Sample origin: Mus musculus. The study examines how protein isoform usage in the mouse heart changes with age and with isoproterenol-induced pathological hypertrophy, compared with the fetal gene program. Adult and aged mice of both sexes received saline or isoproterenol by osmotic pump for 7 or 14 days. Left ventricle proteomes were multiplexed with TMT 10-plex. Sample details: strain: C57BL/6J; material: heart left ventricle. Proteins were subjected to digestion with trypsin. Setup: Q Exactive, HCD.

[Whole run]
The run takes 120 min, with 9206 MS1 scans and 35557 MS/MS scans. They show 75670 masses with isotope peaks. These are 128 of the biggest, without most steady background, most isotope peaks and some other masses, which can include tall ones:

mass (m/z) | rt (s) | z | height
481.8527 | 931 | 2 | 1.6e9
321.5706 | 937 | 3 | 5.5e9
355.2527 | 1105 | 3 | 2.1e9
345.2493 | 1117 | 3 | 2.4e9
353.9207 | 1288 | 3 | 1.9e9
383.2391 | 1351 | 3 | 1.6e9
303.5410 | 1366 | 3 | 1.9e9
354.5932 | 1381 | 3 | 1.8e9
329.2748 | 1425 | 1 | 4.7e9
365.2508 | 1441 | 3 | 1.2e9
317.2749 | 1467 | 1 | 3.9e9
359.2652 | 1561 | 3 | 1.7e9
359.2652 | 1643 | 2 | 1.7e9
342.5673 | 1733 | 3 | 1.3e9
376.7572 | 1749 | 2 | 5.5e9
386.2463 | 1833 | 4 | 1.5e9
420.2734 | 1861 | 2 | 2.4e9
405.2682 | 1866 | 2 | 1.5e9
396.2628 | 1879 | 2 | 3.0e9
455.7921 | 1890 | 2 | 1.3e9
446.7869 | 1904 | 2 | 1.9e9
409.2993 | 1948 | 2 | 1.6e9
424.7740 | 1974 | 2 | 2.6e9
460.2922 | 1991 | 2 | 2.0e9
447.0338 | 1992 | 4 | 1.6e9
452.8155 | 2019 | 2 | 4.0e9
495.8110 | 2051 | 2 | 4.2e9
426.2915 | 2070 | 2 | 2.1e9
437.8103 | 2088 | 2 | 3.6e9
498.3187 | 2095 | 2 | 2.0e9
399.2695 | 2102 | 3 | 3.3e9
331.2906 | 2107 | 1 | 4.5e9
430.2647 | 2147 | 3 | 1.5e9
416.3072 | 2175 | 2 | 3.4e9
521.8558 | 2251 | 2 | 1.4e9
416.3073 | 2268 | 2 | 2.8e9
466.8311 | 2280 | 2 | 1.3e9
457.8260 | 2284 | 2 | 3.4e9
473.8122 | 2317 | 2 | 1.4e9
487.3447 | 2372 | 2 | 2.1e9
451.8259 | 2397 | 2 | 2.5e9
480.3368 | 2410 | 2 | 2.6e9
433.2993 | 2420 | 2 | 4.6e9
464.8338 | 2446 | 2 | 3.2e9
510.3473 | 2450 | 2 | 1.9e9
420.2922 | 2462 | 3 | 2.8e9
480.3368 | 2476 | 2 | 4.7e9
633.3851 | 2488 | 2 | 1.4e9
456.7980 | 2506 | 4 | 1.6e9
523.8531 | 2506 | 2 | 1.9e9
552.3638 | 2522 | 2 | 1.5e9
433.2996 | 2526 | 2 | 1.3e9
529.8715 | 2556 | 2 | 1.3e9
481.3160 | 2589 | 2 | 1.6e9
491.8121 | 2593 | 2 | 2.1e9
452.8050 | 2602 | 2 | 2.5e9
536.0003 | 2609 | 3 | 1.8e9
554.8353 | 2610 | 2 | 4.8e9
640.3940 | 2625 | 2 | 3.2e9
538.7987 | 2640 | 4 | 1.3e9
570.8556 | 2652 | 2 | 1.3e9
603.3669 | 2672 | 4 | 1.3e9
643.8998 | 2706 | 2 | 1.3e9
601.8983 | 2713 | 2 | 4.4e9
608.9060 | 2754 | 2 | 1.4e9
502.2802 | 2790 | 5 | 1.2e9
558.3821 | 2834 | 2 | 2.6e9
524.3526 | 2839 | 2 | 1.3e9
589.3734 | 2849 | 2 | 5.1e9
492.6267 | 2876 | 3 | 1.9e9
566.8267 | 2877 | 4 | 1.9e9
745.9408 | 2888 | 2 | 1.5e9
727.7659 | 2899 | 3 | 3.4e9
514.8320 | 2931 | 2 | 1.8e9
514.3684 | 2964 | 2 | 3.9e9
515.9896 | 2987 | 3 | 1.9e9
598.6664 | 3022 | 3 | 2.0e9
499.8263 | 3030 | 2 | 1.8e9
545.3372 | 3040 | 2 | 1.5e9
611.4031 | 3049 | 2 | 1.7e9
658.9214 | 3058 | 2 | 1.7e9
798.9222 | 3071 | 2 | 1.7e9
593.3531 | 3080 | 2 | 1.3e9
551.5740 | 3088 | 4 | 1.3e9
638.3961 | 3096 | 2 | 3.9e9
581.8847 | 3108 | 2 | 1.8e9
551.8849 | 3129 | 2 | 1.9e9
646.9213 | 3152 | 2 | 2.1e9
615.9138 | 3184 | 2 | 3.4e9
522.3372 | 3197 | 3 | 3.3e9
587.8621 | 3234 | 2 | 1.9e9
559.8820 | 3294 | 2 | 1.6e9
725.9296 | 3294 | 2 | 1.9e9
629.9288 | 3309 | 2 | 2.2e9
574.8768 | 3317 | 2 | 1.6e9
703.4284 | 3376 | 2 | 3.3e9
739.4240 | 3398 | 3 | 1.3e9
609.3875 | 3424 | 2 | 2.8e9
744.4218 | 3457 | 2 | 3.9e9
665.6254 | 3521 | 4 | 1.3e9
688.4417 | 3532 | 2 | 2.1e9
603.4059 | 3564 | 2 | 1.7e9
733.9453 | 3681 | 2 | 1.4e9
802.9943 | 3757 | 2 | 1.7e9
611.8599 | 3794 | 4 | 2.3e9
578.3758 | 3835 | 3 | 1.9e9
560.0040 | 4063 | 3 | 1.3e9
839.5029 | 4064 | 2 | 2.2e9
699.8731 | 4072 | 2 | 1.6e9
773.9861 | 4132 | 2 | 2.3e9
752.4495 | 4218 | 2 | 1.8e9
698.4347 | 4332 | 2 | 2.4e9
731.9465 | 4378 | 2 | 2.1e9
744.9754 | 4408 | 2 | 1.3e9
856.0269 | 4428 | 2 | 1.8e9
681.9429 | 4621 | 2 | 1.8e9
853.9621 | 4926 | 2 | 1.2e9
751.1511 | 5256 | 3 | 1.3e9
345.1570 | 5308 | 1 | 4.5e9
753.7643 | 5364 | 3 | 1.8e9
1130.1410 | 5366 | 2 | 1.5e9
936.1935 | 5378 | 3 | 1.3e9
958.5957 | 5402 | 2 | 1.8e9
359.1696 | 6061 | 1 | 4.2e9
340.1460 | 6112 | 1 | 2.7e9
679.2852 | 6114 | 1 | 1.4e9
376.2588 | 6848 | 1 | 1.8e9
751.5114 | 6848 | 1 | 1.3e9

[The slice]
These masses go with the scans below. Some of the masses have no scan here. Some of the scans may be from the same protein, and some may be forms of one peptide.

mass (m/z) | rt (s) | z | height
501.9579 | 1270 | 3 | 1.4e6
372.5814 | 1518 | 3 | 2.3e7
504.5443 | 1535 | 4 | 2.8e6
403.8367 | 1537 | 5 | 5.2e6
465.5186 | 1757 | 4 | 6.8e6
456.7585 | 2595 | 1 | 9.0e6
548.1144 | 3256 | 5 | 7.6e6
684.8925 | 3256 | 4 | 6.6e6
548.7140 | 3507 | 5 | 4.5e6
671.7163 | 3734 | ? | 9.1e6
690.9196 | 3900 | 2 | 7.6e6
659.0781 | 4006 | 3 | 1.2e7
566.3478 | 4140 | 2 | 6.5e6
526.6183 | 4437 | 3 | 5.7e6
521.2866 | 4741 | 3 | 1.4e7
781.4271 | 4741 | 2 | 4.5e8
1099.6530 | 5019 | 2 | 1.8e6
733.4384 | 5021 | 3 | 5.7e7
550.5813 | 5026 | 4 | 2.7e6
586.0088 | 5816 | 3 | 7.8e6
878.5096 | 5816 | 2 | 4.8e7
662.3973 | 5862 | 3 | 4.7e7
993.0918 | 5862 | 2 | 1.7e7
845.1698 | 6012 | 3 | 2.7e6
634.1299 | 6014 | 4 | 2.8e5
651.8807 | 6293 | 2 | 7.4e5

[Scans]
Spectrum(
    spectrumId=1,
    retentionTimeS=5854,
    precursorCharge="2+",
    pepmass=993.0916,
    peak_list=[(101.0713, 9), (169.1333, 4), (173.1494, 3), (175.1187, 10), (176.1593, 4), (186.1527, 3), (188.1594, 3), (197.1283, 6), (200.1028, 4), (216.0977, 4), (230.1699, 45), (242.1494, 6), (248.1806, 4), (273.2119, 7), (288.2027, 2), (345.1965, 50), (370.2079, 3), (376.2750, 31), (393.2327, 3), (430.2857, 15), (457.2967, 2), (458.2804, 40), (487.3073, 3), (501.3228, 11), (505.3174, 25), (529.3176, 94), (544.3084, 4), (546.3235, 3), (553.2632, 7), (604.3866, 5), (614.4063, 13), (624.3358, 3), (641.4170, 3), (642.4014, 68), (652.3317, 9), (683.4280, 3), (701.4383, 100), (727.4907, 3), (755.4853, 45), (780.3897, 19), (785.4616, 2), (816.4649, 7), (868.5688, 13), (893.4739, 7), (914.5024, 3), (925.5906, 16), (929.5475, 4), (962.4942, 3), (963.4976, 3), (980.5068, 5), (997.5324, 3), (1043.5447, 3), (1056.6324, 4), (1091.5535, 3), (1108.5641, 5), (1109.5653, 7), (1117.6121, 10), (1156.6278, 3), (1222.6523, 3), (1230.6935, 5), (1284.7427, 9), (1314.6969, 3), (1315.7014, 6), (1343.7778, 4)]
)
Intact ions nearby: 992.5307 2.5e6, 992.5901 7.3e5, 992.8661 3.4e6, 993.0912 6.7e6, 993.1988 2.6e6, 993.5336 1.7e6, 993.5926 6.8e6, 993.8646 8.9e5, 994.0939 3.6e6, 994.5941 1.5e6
Sequences that fit:
* (+229.16)-DLAILLGMLDPVEK(+229.16), high
Protein: Peroxiredoxin-6 (Prdx6, O08709)
Assigned peaks: 169.1333 [internal PV-CO] | 197.1283 [internal PV] | 230.1699 [tag ion] | 345.1965 [b1+] | 376.2750 [y1+] | 430.2857 [a2+] | 458.2804 [b2+] | 487.3073 [y2-H2O+] | 501.3228 [a3+] | 505.3174 [y2+] | 529.3176 [b3+] | 604.3866 [y3+] | 614.4063 [a4+] | 642.4014 [b4+] | 683.4280 [y4-H2O+] | 701.4383 [y4+] | 727.4907 [a5+] | 755.4853 [b5+] | 816.4649 [y5+] | 868.5688 [b6+] | 925.5906 [b7+] | 929.5475 [y6+] | 1056.6324 [b8+] | 1117.6121 [y8+] | 1230.6935 [y9+] | 1284.7427 [b10+] | 1343.7778 [y10+]

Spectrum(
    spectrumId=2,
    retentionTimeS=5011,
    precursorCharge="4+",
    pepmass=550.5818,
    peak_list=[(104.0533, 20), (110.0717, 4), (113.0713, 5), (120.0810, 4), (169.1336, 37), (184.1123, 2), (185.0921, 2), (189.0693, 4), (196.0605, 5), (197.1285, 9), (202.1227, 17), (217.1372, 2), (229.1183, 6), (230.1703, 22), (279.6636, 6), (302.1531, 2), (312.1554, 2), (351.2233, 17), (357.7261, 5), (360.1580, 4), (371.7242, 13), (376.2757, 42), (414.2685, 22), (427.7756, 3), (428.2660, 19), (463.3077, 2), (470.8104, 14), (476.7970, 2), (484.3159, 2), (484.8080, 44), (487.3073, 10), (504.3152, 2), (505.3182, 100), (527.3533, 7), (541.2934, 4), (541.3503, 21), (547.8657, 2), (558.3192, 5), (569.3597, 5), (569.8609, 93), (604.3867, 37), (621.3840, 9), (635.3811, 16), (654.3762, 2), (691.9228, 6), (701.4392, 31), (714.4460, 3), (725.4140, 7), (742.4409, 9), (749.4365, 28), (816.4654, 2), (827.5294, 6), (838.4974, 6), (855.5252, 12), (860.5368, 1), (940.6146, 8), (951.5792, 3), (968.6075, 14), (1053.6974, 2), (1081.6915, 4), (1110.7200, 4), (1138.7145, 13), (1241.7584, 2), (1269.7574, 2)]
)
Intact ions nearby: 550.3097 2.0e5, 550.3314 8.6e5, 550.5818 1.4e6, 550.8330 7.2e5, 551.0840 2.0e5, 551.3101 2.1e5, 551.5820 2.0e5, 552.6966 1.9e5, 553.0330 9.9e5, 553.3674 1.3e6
Sequences that fit:
* (+229.16)-GRDLAILLGMLDPVEK(+229.16) isolated at M+1, high
Protein: Peroxiredoxin-6 (Prdx6, O08709)
Assigned peaks: 104.0533 [Imm-M] | 169.1336 [internal PV-CO] | 189.0693 [internal GM] | 197.1285 [internal PV] | 229.1183 [internal DL] | 230.1703 [tag ion] | 279.6636 [b3++] | 302.1531 [internal LGM] | 312.1554 [internal DPV] | 351.2233 [y4++] | 360.1580 [internal MLD] | 371.7242 [b5++] | 376.2757 [y1+] | 428.2660 [b6++] | 484.8080 [b7++] | 487.3073 [y2-H2O+] | 505.3182 [y2+] | 541.2934 [b3-NH3+] | 541.3503 [b8++] | 558.3192 [b3+] | 569.8609 [b9++] | 604.3867 [y3+] | 635.3811 [b10++] | 654.3762 [b4-NH3+] | 691.9228 [b11++] | 701.4392 [y4+] | 714.4460 [a5+] | 725.4140 [b5-NH3+] | 742.4409 [b5+] | 749.4365 [b12++] | 816.4654 [y5+] | 827.5294 [a6+] | 838.4974 [b6-NH3+] | 855.5252 [b6+] | 940.6146 [a7+] | 951.5792 [b7-NH3+] | 968.6075 [b7+] | 1053.6974 [a8+] | 1081.6915 [b8+] | 1110.7200 [a9+] | 1138.7145 [b9+] | 1241.7584 [a10+] | 1269.7574 [b10+]

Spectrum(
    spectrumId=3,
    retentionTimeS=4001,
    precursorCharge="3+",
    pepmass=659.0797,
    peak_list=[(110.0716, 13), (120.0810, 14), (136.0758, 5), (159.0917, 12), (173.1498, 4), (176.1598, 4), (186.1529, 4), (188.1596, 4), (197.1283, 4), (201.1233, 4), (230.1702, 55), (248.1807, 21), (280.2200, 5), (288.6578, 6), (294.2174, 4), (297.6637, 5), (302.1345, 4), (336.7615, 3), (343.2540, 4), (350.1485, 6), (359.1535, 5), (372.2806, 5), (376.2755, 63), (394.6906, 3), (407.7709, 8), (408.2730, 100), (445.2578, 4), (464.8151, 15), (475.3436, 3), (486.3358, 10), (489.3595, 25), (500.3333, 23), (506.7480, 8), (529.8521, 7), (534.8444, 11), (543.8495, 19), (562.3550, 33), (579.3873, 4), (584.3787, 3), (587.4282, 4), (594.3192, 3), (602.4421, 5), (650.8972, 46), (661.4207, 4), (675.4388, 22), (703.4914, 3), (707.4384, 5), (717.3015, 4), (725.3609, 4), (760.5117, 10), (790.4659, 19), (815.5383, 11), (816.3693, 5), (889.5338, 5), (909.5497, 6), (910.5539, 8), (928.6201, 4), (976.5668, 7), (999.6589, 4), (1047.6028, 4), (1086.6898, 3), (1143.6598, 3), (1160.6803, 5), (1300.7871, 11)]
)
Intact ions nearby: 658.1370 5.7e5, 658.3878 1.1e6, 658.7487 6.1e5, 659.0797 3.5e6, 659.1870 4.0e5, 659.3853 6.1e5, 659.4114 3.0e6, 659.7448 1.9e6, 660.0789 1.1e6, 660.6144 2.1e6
Sequences that fit:
* (+229.16)-K(+229.16)LDLASVDLWK(+229.16), high
Protein: Cerebral dopamine neurotrophic factor (Cdnf, Q8CC36)
Assigned peaks: 159.0917 [Imm-W] | 230.1702 [tag ion] | 294.2174 [b1++] | 302.1345 [internal SVD] | 376.2755 [y1+] | 408.2730 [b3++] | 464.8151 [b4++] | 500.3333 [b5++] | 534.8444 [b6-H2O++] | 543.8495 [b6++] | 562.3550 [y2+] | 584.3787 [b7-H2O++] | 587.4282 [b1+] | 650.8972 [b8++] | 675.4388 [y3+] | 707.4384 [b9++] | 790.4659 [y4+] | 815.5383 [b3+] | 889.5338 [y5+] | 928.6201 [b4+] | 976.5668 [y6+] | 999.6589 [b5+] | 1047.6028 [y7+] | 1086.6898 [b6+] | 1143.6598 [y8-NH3+] | 1160.6803 [y8+] | 1300.7871 [b8+]

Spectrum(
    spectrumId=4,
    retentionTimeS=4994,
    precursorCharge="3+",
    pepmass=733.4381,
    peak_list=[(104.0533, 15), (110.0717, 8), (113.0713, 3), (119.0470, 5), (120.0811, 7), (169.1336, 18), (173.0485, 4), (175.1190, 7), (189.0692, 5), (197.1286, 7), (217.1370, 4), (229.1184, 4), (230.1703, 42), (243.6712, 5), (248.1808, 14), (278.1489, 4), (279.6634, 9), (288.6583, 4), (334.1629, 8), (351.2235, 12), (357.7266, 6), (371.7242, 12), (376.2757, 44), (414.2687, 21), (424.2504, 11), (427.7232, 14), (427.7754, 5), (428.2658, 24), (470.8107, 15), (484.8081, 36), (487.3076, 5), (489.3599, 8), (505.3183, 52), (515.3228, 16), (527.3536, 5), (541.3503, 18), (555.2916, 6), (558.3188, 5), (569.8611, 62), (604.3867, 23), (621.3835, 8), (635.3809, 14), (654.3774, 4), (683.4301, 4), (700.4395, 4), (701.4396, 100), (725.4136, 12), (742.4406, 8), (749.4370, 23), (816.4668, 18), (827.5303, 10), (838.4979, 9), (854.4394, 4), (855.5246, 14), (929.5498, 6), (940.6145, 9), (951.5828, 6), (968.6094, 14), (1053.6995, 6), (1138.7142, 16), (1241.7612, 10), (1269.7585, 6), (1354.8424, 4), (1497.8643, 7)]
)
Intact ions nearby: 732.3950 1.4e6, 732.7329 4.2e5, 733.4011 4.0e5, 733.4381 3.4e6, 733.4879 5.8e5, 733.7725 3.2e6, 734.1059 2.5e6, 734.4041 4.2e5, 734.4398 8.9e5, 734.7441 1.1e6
Compared with scan 1, this peptide measures about 213.12 Da heavier. The peaks in common include scan 1's y1+, y2+, y3+, y4+, y5+ and y6+. Moved by the same mass: scan 1's b1+ to 558.3188 (b3+ here), b3+ to 742.4406 (b5+ here), b4+ to 855.5246 (b6+ here), b5+ to 968.6094 (b7+ here), b7+ to 1138.7142 (b9+ here).
Sequences that fit:
* (+229.16)-GRDLAILLGMLDPVEK(+229.16), high
Protein: Peroxiredoxin-6 (Prdx6, O08709)
Assigned peaks: 104.0533 [Imm-M] | 169.1336 [internal PV-CO] | 189.0692 [internal GM] | 197.1286 [internal PV] | 229.1184 [internal DL] | 230.1703 [tag ion] | 279.6634 [b3++] | 351.2235 [y4++] | 371.7242 [b5++] | 376.2757 [y1+] | 428.2658 [b6++] | 484.8081 [b7++] | 487.3076 [y2-H2O+] | 505.3183 [y2+] | 541.3503 [b8++] | 558.3188 [b3+] | 569.8611 [b9++] | 604.3867 [y3+] | 635.3809 [b10++] | 654.3774 [b4-NH3+] | 683.4301 [y4-H2O+] | 701.4396 [y4+] | 725.4136 [b5-NH3+] | 742.4406 [b5+] | 749.4370 [b12++] | 816.4668 [y5+] | 827.5303 [a6+] | 838.4979 [b6-NH3+] | 855.5246 [b6+] | 929.5498 [y6+] | 940.6145 [a7+] | 951.5828 [b7-NH3+] | 968.6094 [b7+] | 1138.7142 [b9+] | 1241.7612 [a10+] | 1269.7585 [b10+] | 1497.8643 [b12+]

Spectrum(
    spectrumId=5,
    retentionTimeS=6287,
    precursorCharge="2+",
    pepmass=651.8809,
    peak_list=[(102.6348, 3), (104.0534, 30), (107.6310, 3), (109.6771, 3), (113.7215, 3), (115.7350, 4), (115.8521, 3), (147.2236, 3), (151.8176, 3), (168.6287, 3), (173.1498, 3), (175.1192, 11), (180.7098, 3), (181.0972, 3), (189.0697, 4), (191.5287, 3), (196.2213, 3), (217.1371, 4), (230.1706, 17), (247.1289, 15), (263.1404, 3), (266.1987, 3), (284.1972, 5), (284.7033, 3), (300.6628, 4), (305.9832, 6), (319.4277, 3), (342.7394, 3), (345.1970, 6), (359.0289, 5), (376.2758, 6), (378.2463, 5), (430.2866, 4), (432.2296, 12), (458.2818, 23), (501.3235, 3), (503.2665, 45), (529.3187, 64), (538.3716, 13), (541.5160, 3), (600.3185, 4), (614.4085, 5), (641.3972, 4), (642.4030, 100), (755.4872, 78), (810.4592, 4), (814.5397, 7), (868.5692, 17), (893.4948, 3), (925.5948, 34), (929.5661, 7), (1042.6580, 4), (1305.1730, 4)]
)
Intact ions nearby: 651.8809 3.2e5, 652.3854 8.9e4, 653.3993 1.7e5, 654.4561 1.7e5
Relative to scan 1, the neutral mass is about 682.42 Da lighter. The peaks in common include that scan's b1+, b2+, b3+, b4+, b5+, b6+ and b7+. Moved by the same mass: that scan's y6+ to 247.1289 (y2+ here).
Sequences that fit:
* (+229.16)-DLAILLGMLD, high
Protein: Peroxiredoxin-6 (Prdx6, O08709)
Assigned peaks: 104.0534 [Imm-M] | 189.0697 [internal GM] | 230.1706 [tag ion] | 247.1289 [y2+] | 284.1972 [internal LLG] | 345.1970 [b1+] | 430.2866 [a2+] | 458.2818 [b2+] | 501.3235 [a3+] | 529.3187 [b3+] | 614.4085 [a4+] | 642.4030 [b4+] | 755.4872 [b5+] | 868.5692 [b6+] | 925.5948 [b7+]

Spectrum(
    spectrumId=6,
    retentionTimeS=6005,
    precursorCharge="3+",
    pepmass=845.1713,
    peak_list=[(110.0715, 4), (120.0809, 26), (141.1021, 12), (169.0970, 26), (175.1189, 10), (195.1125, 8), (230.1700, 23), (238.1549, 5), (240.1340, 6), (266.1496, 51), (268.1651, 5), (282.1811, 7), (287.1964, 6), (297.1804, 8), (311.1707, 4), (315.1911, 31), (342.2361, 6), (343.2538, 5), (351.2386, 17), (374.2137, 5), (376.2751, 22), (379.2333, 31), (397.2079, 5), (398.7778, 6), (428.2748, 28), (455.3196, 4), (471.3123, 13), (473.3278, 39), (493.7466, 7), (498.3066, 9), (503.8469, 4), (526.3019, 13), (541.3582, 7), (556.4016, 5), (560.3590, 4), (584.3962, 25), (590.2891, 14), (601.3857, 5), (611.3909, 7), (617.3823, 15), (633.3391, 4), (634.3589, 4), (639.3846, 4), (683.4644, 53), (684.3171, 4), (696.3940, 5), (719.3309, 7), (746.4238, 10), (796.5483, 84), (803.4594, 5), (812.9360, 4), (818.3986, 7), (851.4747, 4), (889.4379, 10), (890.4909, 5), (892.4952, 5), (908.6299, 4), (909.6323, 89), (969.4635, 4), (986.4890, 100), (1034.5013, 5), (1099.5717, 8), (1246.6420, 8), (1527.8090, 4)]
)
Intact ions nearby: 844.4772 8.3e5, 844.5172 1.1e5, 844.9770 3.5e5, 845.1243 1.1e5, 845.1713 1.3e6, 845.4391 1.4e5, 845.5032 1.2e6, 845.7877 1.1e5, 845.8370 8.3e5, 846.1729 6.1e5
Sequences that fit:
* (+229.16)-LQLVLLPPALFIPAVESEAQR, high
Protein: Dipeptidyl peptidase 9 (Dpp9, Q8BVG4)
Assigned peaks: 120.0809 [Imm-F] | 141.1021 [internal PA-CO] | 169.0970 [internal PA] | 175.1189 [y1+] | 195.1125 [internal PP] | 230.1700 [tag ion] | 266.1496 [internal PPA] | 268.1651 [internal PAV] | 282.1811 [internal PAL] | 343.2538 [b1+] | 374.2137 [y3+] | 379.2333 [internal LPPA] | 397.2079 [internal PAVE] | 471.3123 [b2+] | 493.7466 [y9++] | 526.3019 [internal PPALF] | 556.4016 [a3+] | 584.3962 [b3+] | 590.2891 [y5+] | 639.3846 [internal PPALFI] | 683.4644 [b4+] | 719.3309 [y6+] | 796.5483 [b5+] | 812.9360 [y15++] | 818.3986 [y7+] | 889.4379 [y8+] | 909.6323 [b6+] | 969.4635 [y9-NH3+] | 986.4890 [y9+] | 1099.5717 [y10+] | 1246.6420 [y11+] | 1527.8090 [y14+]

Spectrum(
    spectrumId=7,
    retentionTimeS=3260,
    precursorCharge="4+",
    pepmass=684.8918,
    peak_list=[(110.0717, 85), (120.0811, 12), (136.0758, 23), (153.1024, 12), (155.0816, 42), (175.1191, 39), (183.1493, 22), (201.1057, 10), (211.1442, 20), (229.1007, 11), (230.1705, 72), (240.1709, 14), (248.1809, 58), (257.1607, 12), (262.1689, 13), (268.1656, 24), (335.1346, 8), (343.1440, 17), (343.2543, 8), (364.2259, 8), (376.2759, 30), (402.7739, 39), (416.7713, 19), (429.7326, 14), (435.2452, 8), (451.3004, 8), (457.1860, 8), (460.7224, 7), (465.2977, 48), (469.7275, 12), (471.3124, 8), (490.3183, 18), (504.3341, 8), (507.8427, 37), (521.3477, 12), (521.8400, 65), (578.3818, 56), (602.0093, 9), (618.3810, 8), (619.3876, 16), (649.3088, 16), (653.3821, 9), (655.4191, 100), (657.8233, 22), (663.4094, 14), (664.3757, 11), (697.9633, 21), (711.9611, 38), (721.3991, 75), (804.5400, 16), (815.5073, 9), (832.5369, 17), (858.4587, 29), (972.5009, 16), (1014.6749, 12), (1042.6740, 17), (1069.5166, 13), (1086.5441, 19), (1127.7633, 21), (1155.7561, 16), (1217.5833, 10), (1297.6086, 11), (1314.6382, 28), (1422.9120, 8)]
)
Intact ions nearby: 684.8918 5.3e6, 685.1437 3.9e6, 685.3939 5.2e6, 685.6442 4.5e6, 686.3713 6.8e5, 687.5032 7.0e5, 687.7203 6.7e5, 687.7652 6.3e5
Sequences that fit:
* (+229.16)-HRIPVPILPGLPMNNHGNYIVR, high
Protein: Electron transfer flavoprotein-ubiquinone oxidoreductase, mitochondrial (Etfdh, Q921G7)
Assigned peaks: 110.0717 [Imm-H] | 136.0758 [Imm-Y] | 155.0816 [internal PG] | 175.1191 [y1+] | 183.1493 [internal IP-CO] | 201.1057 [internal PM-CO] | 211.1442 [internal IP] | 229.1007 [internal PM] | 230.1705 [tag ion] | 257.1607 [y2-NH3+] | 262.1689 [b2++] | 268.1656 [internal LPG] | 335.1346 [internal GNY] | 343.1440 [internal PMN] | 416.7713 [b5++] | 429.7326 [y7++] | 457.1860 [internal PMNN] | 465.2977 [b6++] | 521.8400 [b7++] | 578.3818 [b8++] | 619.3876 [b3-NH3+] | 649.3088 [y11-NH3++] | 655.4191 [b10++] | 657.8233 [y11++] | 664.3757 [y5+] | 711.9611 [b11++] | 721.3991 [y6+] | 804.5400 [a5+] | 815.5073 [b5-NH3+] | 832.5369 [b5+] | 858.4587 [y7+] | 972.5009 [y8+] | 1014.6749 [a7+] | 1042.6740 [b7+] | 1069.5166 [y9-NH3+] | 1086.5441 [y9+] | 1127.7633 [a8+] | 1155.7561 [b8+] | 1217.5833 [y10+] | 1297.6086 [y11-NH3+] | 1314.6382 [y11+] | 1422.9120 [b11+]

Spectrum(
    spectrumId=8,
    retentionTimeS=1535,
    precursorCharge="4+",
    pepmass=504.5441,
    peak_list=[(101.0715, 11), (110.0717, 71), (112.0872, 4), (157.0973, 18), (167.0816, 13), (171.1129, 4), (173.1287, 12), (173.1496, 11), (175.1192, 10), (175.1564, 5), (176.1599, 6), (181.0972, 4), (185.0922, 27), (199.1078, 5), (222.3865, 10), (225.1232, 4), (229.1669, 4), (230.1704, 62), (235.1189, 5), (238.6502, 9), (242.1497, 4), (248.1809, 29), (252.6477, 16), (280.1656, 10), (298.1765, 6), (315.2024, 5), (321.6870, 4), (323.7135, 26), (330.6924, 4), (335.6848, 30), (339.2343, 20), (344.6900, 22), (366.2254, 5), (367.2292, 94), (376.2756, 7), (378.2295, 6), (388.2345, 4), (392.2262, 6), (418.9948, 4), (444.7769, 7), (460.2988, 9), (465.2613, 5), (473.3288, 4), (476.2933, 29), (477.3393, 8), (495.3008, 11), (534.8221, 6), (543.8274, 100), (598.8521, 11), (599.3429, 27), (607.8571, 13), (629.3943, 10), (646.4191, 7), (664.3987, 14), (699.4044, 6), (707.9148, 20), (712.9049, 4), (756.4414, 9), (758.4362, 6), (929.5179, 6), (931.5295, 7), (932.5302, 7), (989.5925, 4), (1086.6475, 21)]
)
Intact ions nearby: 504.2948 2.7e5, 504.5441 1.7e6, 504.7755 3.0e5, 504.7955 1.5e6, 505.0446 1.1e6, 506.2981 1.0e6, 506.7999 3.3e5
Sequences that fit:
* (+229.16)-HHPSIQPTLEGGK(+229.16)R, high
Protein: Electron transfer flavoprotein-ubiquinone oxidoreductase, mitochondrial (Etfdh, Q921G7)
Assigned peaks: 101.0715 [Imm-Q] | 110.0717 [Imm-H] | 112.0872 [Imm-R-NH3] | 157.0973 [internal PS-CO] | 167.0816 [internal PS-H2O] | 171.1129 [internal PT-CO] | 175.1192 [y1+] | 181.0972 [internal PT-H2O] | 185.0922 [internal PS] | 199.1078 [internal PT] | 230.1704 [tag ion] | 235.1189 [internal HP] | 242.1497 [internal IQ] | 252.6477 [b2++] | 280.1656 [internal PSI-H2O] | 298.1765 [internal PSI] | 315.2024 [y4-NH3++] | 323.7135 [y4++] | 335.6848 [b4-H2O++] | 339.2343 [a1+] | 344.6900 [b4++] | 367.2292 [b1+] | 388.2345 [y5++] | 392.2262 [b5-H2O++] | 444.7769 [y6++] | 465.2613 [b6++] | 476.2933 [a2+] | 495.3008 [y7++] | 534.8221 [y8-H2O++] | 543.8274 [y8++] | 598.8521 [y9-H2O++] | 599.3429 [y9-NH3++] | 607.8571 [y9++] | 629.3943 [y4-NH3+] | 646.4191 [y4+] | 664.3987 [y10++] | 699.4044 [y11-NH3++] | 707.9148 [y11++] | 756.4414 [y12++] | 758.4362 [y5-NH3+] | 929.5179 [b6+] | 989.5925 [y7+] | 1086.6475 [y8+]

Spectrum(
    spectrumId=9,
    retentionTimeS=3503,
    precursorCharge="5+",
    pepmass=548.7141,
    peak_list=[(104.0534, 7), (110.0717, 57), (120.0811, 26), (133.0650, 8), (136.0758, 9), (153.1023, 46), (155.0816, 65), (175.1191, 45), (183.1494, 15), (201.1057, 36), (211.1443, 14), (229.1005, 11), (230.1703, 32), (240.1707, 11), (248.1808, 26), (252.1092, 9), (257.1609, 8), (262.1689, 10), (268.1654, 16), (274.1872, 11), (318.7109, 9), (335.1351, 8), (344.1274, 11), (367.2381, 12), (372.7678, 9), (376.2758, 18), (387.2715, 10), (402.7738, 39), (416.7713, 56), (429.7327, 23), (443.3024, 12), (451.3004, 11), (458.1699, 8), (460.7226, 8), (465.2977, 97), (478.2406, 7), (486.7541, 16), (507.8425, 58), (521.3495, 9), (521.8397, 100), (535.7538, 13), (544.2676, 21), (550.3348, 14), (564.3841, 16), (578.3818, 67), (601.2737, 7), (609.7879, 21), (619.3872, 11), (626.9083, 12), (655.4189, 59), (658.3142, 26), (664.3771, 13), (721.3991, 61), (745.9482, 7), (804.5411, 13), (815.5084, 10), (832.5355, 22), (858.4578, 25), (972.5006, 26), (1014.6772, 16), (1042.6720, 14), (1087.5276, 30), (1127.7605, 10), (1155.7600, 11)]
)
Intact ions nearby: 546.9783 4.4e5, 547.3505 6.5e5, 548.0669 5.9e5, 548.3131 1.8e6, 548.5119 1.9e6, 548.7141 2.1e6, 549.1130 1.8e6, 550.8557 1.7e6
Sequences that fit:
* (+229.16)-HRIPVPILPGLPMN(+0.98)NHGNYIVR isolated at M+2, fairly high
Protein: Electron transfer flavoprotein-ubiquinone oxidoreductase, mitochondrial (Etfdh, Q921G7)
Assigned peaks: 104.0534 [Imm-M] | 110.0717 [Imm-H] | 136.0758 [Imm-Y] | 155.0816 [internal PG] | 175.1191 [y1+] | 183.1494 [internal IP-CO] | 201.1057 [internal PM-CO] | 211.1443 [internal IP] | 229.1005 [internal PM] | 230.1703 [tag ion] | 252.1092 [internal NH] | 257.1609 [y2-NH3+] | 262.1689 [b2++] | 268.1654 [internal LPG] | 274.1872 [y2+] | 318.7109 [b3++] | 335.1351 [internal GNY] | 344.1274 [internal PMN(+0.98)] | 367.2381 [b4++] | 387.2715 [y3+] | 416.7713 [b5++] | 429.7327 [y7++] | 458.1699 [internal PMN(+0.98)N] | 465.2977 [b6++] | 478.2406 [y8-NH3++] | 486.7541 [y8++] | 521.8397 [b7++] | 535.7538 [y9-NH3++] | 544.2676 [y9++] | 550.3348 [y4+] | 578.3818 [b8++] | 601.2737 [y10-NH3++] | 609.7879 [y10++] | 619.3872 [b3-NH3+] | 626.9083 [b9++] | 655.4189 [b10++] | 658.3142 [y11++] | 664.3771 [y5+] | 721.3991 [y6+] | 804.5411 [a5+] | 815.5084 [b5-NH3+] | 832.5355 [b5+] | 858.4578 [y7+] | 972.5006 [y8+] | 1014.6772 [a7+] | 1042.6720 [b7+] | 1087.5276 [y9+] | 1127.7605 [a8+] | 1155.7600 [b8+]

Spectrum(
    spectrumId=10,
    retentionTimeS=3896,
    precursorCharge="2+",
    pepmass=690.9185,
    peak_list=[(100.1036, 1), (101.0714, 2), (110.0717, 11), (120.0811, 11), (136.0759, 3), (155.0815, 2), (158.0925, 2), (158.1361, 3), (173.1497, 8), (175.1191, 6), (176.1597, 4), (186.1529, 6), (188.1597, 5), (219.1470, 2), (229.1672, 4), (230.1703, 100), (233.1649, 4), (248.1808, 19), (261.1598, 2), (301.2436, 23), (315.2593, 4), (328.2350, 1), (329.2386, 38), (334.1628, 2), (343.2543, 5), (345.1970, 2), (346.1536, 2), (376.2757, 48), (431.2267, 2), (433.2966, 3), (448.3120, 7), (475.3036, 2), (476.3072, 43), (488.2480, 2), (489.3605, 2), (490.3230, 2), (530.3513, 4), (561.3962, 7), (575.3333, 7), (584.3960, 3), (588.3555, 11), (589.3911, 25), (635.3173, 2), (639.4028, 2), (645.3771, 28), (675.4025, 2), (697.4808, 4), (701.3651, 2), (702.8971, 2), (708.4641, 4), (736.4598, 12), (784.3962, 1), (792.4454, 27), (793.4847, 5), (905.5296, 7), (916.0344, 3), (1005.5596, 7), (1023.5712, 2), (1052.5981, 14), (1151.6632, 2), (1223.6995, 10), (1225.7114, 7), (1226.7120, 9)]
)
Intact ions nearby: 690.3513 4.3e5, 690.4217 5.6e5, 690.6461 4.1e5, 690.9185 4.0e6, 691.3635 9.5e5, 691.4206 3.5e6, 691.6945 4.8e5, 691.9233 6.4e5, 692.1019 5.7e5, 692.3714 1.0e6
Sequences that fit:
* (+229.16)-VFIFGPDK(+229.16), high
Protein: Peroxiredoxin-6 (Prdx6, O08709)
Assigned peaks: 120.0811 [Imm-F] | 155.0815 [internal GP] | 230.1703 [tag ion] | 233.1649 [internal FI-CO] | 261.1598 [internal FI] | 301.2436 [a1+] | 329.2386 [b1+] | 376.2757 [y1+] | 448.3120 [a2+] | 476.3072 [b2+] | 561.3962 [a3+] | 588.3555 [y3+] | 589.3911 [b3+] | 645.3771 [y4+] | 708.4641 [a4+] | 736.4598 [b4+] | 792.4454 [y5+] | 793.4847 [b5+] | 905.5296 [y6+] | 1005.5596 [b7+] | 1052.5981 [y7+]

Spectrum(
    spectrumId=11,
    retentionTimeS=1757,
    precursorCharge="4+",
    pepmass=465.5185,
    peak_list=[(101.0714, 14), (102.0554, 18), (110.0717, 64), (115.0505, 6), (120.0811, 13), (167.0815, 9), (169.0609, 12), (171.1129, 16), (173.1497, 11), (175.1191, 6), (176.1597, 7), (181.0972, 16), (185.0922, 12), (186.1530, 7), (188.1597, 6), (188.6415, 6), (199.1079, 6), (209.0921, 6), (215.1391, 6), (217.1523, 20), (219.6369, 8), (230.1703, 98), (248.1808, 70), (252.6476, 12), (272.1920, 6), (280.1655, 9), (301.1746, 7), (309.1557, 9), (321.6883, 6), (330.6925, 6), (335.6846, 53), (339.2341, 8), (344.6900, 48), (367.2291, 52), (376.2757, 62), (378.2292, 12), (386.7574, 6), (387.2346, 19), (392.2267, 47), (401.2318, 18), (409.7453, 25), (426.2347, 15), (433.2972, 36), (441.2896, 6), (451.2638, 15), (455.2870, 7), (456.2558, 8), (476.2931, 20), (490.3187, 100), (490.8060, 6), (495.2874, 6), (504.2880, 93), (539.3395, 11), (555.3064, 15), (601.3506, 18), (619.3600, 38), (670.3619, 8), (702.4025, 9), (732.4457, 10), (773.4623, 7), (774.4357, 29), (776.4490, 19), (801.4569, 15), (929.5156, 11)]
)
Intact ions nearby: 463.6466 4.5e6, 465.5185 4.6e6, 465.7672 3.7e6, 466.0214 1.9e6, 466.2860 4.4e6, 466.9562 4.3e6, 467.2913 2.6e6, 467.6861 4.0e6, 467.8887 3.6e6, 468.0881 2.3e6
Compared with scan 8, this peptide measures about 156.10 Da lighter. Recurring here: scan 8's b1+, b2++, b4++ and b6+. Moved by the same mass: scan 8's y4+ to 490.3187 (y3+ here).
Sequences that fit:
* (+229.16)-HHPSIQPTLEGGK(+229.16), high
Protein: Electron transfer flavoprotein-ubiquinone oxidoreductase, mitochondrial (Etfdh, Q921G7)
Assigned peaks: 101.0714 [Imm-Q] | 102.0554 [Imm-E] | 110.0717 [Imm-H] | 115.0505 [internal GG] | 167.0815 [internal PS-H2O] | 171.1129 [internal PT-CO] | 181.0972 [internal PT-H2O] | 185.0922 [internal PS] | 188.6415 [y1++] | 199.1079 [internal PT] | 215.1391 [internal TL] | 217.1523 [y2++] | 230.1703 [tag ion] | 252.6476 [b2++] | 301.1746 [b3++] | 335.6846 [b4-H2O++] | 339.2341 [a1+] | 344.6900 [b4++] | 367.2291 [b1+] | 376.2757 [y1+] | 392.2267 [b5-H2O++] | 401.2318 [b5++] | 426.2347 [internal PSIQ] | 433.2972 [y2+] | 456.2558 [b6-H2O++] | 476.2931 [a2+] | 490.3187 [y3+] | 504.2880 [b2+] | 555.3064 [b8-H2O++] | 601.3506 [y4-H2O+] | 619.3600 [y4+] | 670.3619 [b4-H2O+] | 732.4457 [y5+] | 773.4623 [a5+] | 801.4569 [b5+] | 929.5156 [b6+]

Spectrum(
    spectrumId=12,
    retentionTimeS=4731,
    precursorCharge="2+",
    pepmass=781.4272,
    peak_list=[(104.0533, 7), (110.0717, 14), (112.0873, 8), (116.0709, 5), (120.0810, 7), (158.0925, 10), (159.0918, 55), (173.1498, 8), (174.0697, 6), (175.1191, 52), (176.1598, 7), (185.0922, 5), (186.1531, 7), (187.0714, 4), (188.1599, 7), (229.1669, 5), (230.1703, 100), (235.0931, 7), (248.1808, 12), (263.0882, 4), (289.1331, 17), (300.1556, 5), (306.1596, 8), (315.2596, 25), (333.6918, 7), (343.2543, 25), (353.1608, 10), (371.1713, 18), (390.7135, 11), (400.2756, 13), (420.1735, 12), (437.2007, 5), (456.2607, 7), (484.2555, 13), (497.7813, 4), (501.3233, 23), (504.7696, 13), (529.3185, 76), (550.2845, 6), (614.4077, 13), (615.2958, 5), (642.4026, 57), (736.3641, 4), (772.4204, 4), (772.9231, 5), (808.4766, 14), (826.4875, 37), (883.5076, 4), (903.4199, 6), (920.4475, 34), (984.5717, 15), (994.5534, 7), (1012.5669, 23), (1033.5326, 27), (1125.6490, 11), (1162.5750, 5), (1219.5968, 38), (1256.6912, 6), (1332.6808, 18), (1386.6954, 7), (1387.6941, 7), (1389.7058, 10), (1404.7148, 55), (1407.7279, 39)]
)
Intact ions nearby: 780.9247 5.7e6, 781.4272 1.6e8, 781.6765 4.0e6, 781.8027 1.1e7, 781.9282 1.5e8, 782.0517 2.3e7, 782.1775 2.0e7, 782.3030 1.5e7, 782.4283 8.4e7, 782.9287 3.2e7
Sequences that fit:
* (+229.16)-LGELPSWIMMR, high
Protein: ATP synthase F(0) complex subunit f, mitochondrial (Atp5mf, P56135)
Assigned peaks: 104.0533 [Imm-M] | 112.0873 [Imm-R-NH3] | 158.0925 [y1-NH3+] | 159.0918 [Imm-W] | 175.1191 [y1+] | 185.0922 [internal PS] | 187.0714 [internal GE] | 230.1703 [tag ion] | 235.0931 [internal MM-CO] | 263.0882 [internal MM] | 289.1331 [y2-NH3+] | 300.1556 [internal GEL] | 306.1596 [y2+] | 315.2596 [a1+] | 343.2543 [b1+] | 353.1608 [internal PSW-H2O] | 371.1713 [internal PSW] | 400.2756 [b2+] | 420.1735 [y3-NH3+] | 437.2007 [y3+] | 484.2555 [internal LPSW] | 501.3233 [a3+] | 529.3185 [b3+] | 550.2845 [y4+] | 614.4077 [a4+] | 615.2958 [internal PSWIM] | 642.4026 [b4+] | 736.3641 [y5+] | 772.4204 [precursor-H2O++] | 772.9231 [precursor-H2O++ 13C] | 808.4766 [b6-H2O+] | 826.4875 [b6+] | 903.4199 [y7-NH3+] | 920.4475 [y7+] | 984.5717 [a7+] | 994.5534 [b7-H2O+] | 1012.5669 [b7+] | 1033.5326 [y8+] | 1125.6490 [b8+] | 1162.5750 [y9+] | 1219.5968 [y10+] | 1256.6912 [b9+]

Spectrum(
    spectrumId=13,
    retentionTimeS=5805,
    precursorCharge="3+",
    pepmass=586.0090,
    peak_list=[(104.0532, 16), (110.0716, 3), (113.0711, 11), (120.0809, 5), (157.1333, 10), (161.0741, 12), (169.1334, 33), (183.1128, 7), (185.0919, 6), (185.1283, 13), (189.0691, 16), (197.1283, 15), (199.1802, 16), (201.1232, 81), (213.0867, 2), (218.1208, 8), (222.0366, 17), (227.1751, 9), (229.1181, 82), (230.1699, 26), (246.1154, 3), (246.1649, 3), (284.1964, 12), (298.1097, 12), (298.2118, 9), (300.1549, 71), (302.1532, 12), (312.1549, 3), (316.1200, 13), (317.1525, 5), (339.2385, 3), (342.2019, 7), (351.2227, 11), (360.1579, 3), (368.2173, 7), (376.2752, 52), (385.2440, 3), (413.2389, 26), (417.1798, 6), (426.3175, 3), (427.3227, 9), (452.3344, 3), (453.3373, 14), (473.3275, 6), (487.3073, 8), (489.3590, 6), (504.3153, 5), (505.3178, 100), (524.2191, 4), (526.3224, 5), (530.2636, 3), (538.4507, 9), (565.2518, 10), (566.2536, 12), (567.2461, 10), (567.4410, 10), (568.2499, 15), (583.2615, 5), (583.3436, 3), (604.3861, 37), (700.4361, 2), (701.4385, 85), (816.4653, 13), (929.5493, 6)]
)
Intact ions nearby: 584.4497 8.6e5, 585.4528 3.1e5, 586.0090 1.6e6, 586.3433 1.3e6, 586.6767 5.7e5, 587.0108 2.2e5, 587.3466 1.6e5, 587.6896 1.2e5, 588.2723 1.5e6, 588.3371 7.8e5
Relative to scan 1, this peptide measures about 229.16 Da lighter. Recurring here: that scan's y1+, y2+, y3+, y4+, y5+ and y6+. Shifted by that mass: that scan's b2+ to 229.1181, b3+ to 300.1549, b4+ to 413.2389, b5+ to 526.3224.
Sequences that fit:
* DLAILLGMLDPVEK(+229.16), high
Protein: Peroxiredoxin-6 (Prdx6, O08709)
Assigned peaks: 104.0532 [Imm-M] | 157.1333 [internal LA-CO] | 161.0741 [internal GM-CO] | 169.1334 [internal PV-CO] | 185.0919 [internal DP-CO] | 185.1283 [internal LA] | 189.0691 [internal GM] | 197.1283 [internal PV] | 199.1802 [internal IL-CO] | 201.1232 [a2+] | 213.0867 [internal DP] | 227.1751 [internal IL] | 229.1181 [b2+] | 230.1699 [tag ion] | 284.1964 [internal LLG] | 298.2118 [internal LAI] | 300.1549 [b3+] | 302.1532 [internal LGM] | 312.1549 [internal DPV] | 351.2227 [y4++] | 360.1579 [internal MLD] | 376.2752 [y1+] | 385.2440 [a4+] | 413.2389 [b4+] | 417.1798 [internal GMLD] | 487.3073 [y2-H2O+] | 505.3178 [y2+] | 526.3224 [b5+] | 604.3861 [y3+] | 701.4385 [y4+] | 816.4653 [y5+] | 929.5493 [y6+]

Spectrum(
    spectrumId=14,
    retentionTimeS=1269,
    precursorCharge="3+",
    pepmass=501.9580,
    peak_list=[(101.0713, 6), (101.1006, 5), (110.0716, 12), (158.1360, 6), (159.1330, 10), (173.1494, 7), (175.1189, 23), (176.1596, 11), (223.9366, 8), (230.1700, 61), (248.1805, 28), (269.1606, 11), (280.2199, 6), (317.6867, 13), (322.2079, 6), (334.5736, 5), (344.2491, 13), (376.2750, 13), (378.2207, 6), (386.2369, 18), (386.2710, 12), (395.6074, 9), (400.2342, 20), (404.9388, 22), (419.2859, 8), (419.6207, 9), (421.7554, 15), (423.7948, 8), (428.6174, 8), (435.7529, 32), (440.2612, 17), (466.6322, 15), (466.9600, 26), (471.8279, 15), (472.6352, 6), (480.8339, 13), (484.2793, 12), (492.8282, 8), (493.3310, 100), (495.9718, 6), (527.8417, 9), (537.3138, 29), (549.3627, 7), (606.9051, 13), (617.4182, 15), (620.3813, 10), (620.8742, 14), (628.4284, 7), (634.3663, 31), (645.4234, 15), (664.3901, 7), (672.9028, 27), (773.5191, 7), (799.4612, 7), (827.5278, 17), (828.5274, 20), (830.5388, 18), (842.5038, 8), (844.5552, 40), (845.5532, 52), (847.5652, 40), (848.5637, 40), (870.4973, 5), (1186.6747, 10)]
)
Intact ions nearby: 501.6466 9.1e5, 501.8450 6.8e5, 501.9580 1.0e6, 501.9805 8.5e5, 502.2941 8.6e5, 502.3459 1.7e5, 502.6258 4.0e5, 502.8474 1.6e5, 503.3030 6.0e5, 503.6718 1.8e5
Sequences that fit:
* (+229.16)-RSPTQAPPPPAR, high
Protein: Sorbin and SH3 domain containing 2 (Sorbs2, D3Z0N2)
Assigned peaks: 101.0713 [Imm-Q] | 175.1189 [y1+] | 230.1700 [tag ion] | 269.1606 [y5++] | 317.6867 [y6++] | 386.2710 [b1+] | 400.2342 [b5++] | 435.7529 [b6++] | 440.2612 [y4+] | 484.2793 [b7++] | 537.3138 [y5+] | 634.3663 [y6+] | 799.4612 [b5+] | 842.5038 [a6+] | 870.4973 [b6+]

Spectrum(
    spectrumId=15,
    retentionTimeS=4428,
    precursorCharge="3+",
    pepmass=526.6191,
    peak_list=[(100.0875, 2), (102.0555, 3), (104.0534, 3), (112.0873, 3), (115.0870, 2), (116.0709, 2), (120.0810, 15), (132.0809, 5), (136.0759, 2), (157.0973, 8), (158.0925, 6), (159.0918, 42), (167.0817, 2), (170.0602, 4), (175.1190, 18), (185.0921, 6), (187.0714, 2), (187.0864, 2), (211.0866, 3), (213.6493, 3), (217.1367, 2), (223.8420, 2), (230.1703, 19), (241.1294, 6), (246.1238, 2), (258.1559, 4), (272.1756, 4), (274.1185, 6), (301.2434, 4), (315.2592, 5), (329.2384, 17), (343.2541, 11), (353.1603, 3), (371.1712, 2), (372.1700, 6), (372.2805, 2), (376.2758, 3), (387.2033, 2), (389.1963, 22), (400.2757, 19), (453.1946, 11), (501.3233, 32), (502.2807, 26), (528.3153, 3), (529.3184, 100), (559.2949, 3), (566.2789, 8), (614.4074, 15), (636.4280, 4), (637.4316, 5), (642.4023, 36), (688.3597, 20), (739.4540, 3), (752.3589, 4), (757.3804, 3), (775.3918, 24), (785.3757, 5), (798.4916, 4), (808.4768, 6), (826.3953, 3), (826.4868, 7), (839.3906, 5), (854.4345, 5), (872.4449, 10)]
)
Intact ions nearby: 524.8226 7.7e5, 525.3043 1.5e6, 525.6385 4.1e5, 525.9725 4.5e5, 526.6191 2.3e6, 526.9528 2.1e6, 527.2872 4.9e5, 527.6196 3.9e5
Compared with scan 12, the neutral mass is about 16.00 Da heavier. Shared peaks include that scan's b1+, b2+, b3+, b4+, b6+ and y1+. Moved by the same mass: that scan's y3+ to 453.1946, y4+ to 566.2789, y5+ to 752.3589.
Sequences that fit:
* (+229.16)-LGELPSWIM(+15.99)MR, low
* (+229.16)-LGELPSWIMM(+15.99)R, low
The doubt is over which residue is modified.
Protein: ATP synthase F(0) complex subunit f, mitochondrial (Atp5mf, P56135)
Assigned peaks for the first candidate: 102.0555 [Imm-E] | 104.0534 [Imm-M] | 112.0873 [Imm-R-NH3] | 157.0973 [internal PS-CO] | 158.0925 [y1-NH3+] | 159.0918 [Imm-W] | 167.0817 [internal PS-H2O] | 175.1190 [y1+] | 185.0921 [internal PS] | 187.0714 [internal GE] | 230.1703 [tag ion] | 246.1238 [internal SW-CO] | 274.1185 [internal SW] | 315.2592 [a1+] | 343.2541 [b1+] | 353.1603 [internal PSW-H2O] | 371.1712 [internal PSW] | 372.2805 [a2+] | 387.2033 [internal SWI] | 389.1963 [y3-CH4SO+] | 400.2757 [b2+] | 453.1946 [y3+] | 501.3233 [a3+] | 502.2807 [y4-CH4SO+] | 529.3184 [b3+] | 566.2789 [y4+] | 614.4074 [a4+] | 642.4023 [b4+] | 688.3597 [y5-CH4SO+] | 739.4540 [b5+] | 752.3589 [y5+] | 775.3918 [y6-CH4SO+] | 798.4916 [a6+] | 808.4768 [b6-H2O+] | 826.4868 [b6+] | 839.3906 [y6+] | 872.4449 [y7-CH4SO+]

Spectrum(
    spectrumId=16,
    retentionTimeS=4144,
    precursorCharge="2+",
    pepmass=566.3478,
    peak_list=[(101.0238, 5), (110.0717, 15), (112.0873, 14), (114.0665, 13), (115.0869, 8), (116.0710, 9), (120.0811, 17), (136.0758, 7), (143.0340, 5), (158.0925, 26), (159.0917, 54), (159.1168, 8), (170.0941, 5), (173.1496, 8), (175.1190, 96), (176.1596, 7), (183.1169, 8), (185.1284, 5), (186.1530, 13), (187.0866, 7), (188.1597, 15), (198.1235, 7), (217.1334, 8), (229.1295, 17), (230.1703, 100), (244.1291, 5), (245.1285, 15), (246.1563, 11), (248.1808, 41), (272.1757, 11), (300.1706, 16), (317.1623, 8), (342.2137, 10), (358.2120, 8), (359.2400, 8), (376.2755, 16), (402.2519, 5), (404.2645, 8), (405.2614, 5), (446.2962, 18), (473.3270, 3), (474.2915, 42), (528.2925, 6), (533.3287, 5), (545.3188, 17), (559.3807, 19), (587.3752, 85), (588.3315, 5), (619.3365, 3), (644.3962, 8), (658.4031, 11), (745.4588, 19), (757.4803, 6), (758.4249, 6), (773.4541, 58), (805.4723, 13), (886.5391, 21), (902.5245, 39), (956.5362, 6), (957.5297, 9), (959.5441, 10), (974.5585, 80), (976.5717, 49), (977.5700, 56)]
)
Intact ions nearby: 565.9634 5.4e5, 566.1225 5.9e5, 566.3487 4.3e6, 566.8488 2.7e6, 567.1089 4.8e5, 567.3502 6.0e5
Sequences that fit:
* (+229.16)-PFLWLAR, high
Protein: GTP-binding nuclear protein Ran (Ran, P62827)
Assigned peaks: 112.0873 [Imm-R-NH3] | 120.0811 [Imm-F] | 158.0925 [y1-NH3+] | 159.0917 [Imm-W] | 175.1190 [y1+] | 185.1284 [internal LA] | 229.1295 [y2-NH3+] | 230.1703 [tag ion] | 246.1563 [y2+] | 272.1757 [internal LW-CO] | 300.1706 [internal LW] | 342.2137 [y3-NH3+] | 359.2400 [y3+] | 446.2962 [a2+] | 474.2915 [b2+] | 528.2925 [y4-NH3+] | 545.3188 [y4+] | 559.3807 [a3+] | 587.3752 [b3+] | 658.4031 [y5+] | 745.4588 [a4+] | 773.4541 [b4+] | 805.4723 [y6+] | 886.5391 [b5+]

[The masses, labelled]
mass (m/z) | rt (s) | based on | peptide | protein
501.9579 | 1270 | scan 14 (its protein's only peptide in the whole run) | (+229.16)-RSPTQAPPPPAR | Sorbs2 (rests on one peptide)
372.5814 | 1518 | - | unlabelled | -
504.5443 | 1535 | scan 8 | (+229.16)-HHPSIQPTLEGGK(+229.16)R | Etfdh
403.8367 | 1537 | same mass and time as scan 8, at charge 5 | (+229.16)-HHPSIQPTLEGGK(+229.16)R | Etfdh
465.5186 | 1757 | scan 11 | (+229.16)-HHPSIQPTLEGGK(+229.16) | Etfdh
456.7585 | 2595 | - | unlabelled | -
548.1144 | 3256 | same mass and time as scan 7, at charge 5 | (+229.16)-HRIPVPILPGLPMNNHGNYIVR | Etfdh
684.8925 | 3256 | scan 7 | (+229.16)-HRIPVPILPGLPMNNHGNYIVR | Etfdh
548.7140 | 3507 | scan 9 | (+229.16)-HRIPVPILPGLPMN(+0.98)NHGNYIVR isolated at M+2 | Etfdh
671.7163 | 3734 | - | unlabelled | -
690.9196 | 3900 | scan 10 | (+229.16)-VFIFGPDK(+229.16) | Prdx6
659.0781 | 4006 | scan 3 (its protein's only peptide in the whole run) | (+229.16)-K(+229.16)LDLASVDLWK(+229.16) | Cdnf (rests on one peptide)
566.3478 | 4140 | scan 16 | (+229.16)-PFLWLAR | Ran
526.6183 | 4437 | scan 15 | (+229.16)-LGELPSWIM(+15.99)MR (site uncertain) | Atp5mf
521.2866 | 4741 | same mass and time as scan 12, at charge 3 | (+229.16)-LGELPSWIMMR | Atp5mf
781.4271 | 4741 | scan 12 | (+229.16)-LGELPSWIMMR | Atp5mf
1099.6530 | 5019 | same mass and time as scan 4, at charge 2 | (+229.16)-GRDLAILLGMLDPVEK(+229.16) | Prdx6
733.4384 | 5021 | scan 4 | (+229.16)-GRDLAILLGMLDPVEK(+229.16) | Prdx6
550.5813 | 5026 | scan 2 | (+229.16)-GRDLAILLGMLDPVEK(+229.16) isolated at M+1 | Prdx6
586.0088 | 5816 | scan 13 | DLAILLGMLDPVEK(+229.16) | Prdx6
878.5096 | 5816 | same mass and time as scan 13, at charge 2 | DLAILLGMLDPVEK(+229.16) | Prdx6
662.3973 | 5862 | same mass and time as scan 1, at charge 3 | (+229.16)-DLAILLGMLDPVEK(+229.16) | Prdx6
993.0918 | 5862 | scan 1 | (+229.16)-DLAILLGMLDPVEK(+229.16) | Prdx6
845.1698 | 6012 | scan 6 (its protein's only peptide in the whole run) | (+229.16)-LQLVLLPPALFIPAVESEAQR | Dpp9 (rests on one peptide)
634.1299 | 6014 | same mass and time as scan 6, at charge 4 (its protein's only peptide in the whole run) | (+229.16)-LQLVLLPPALFIPAVESEAQR | Dpp9 (rests on one peptide)
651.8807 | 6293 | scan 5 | (+229.16)-DLAILLGMLD | Prdx6

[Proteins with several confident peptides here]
- Scans 1, 2, 4, 5, 10 and 13: 4 peptides of Peroxiredoxin-6 (Prdx6, O08709). These scans cover residues 107-122 and 134-141 of its 224 residues.
- Scans 7, 8, 9 and 11: 3 peptides of Electron transfer flavoprotein-ubiquinone oxidoreductase, mitochondrial (Etfdh, Q921G7). These scans cover residues 153-174 and 344-357 of its 616 residues.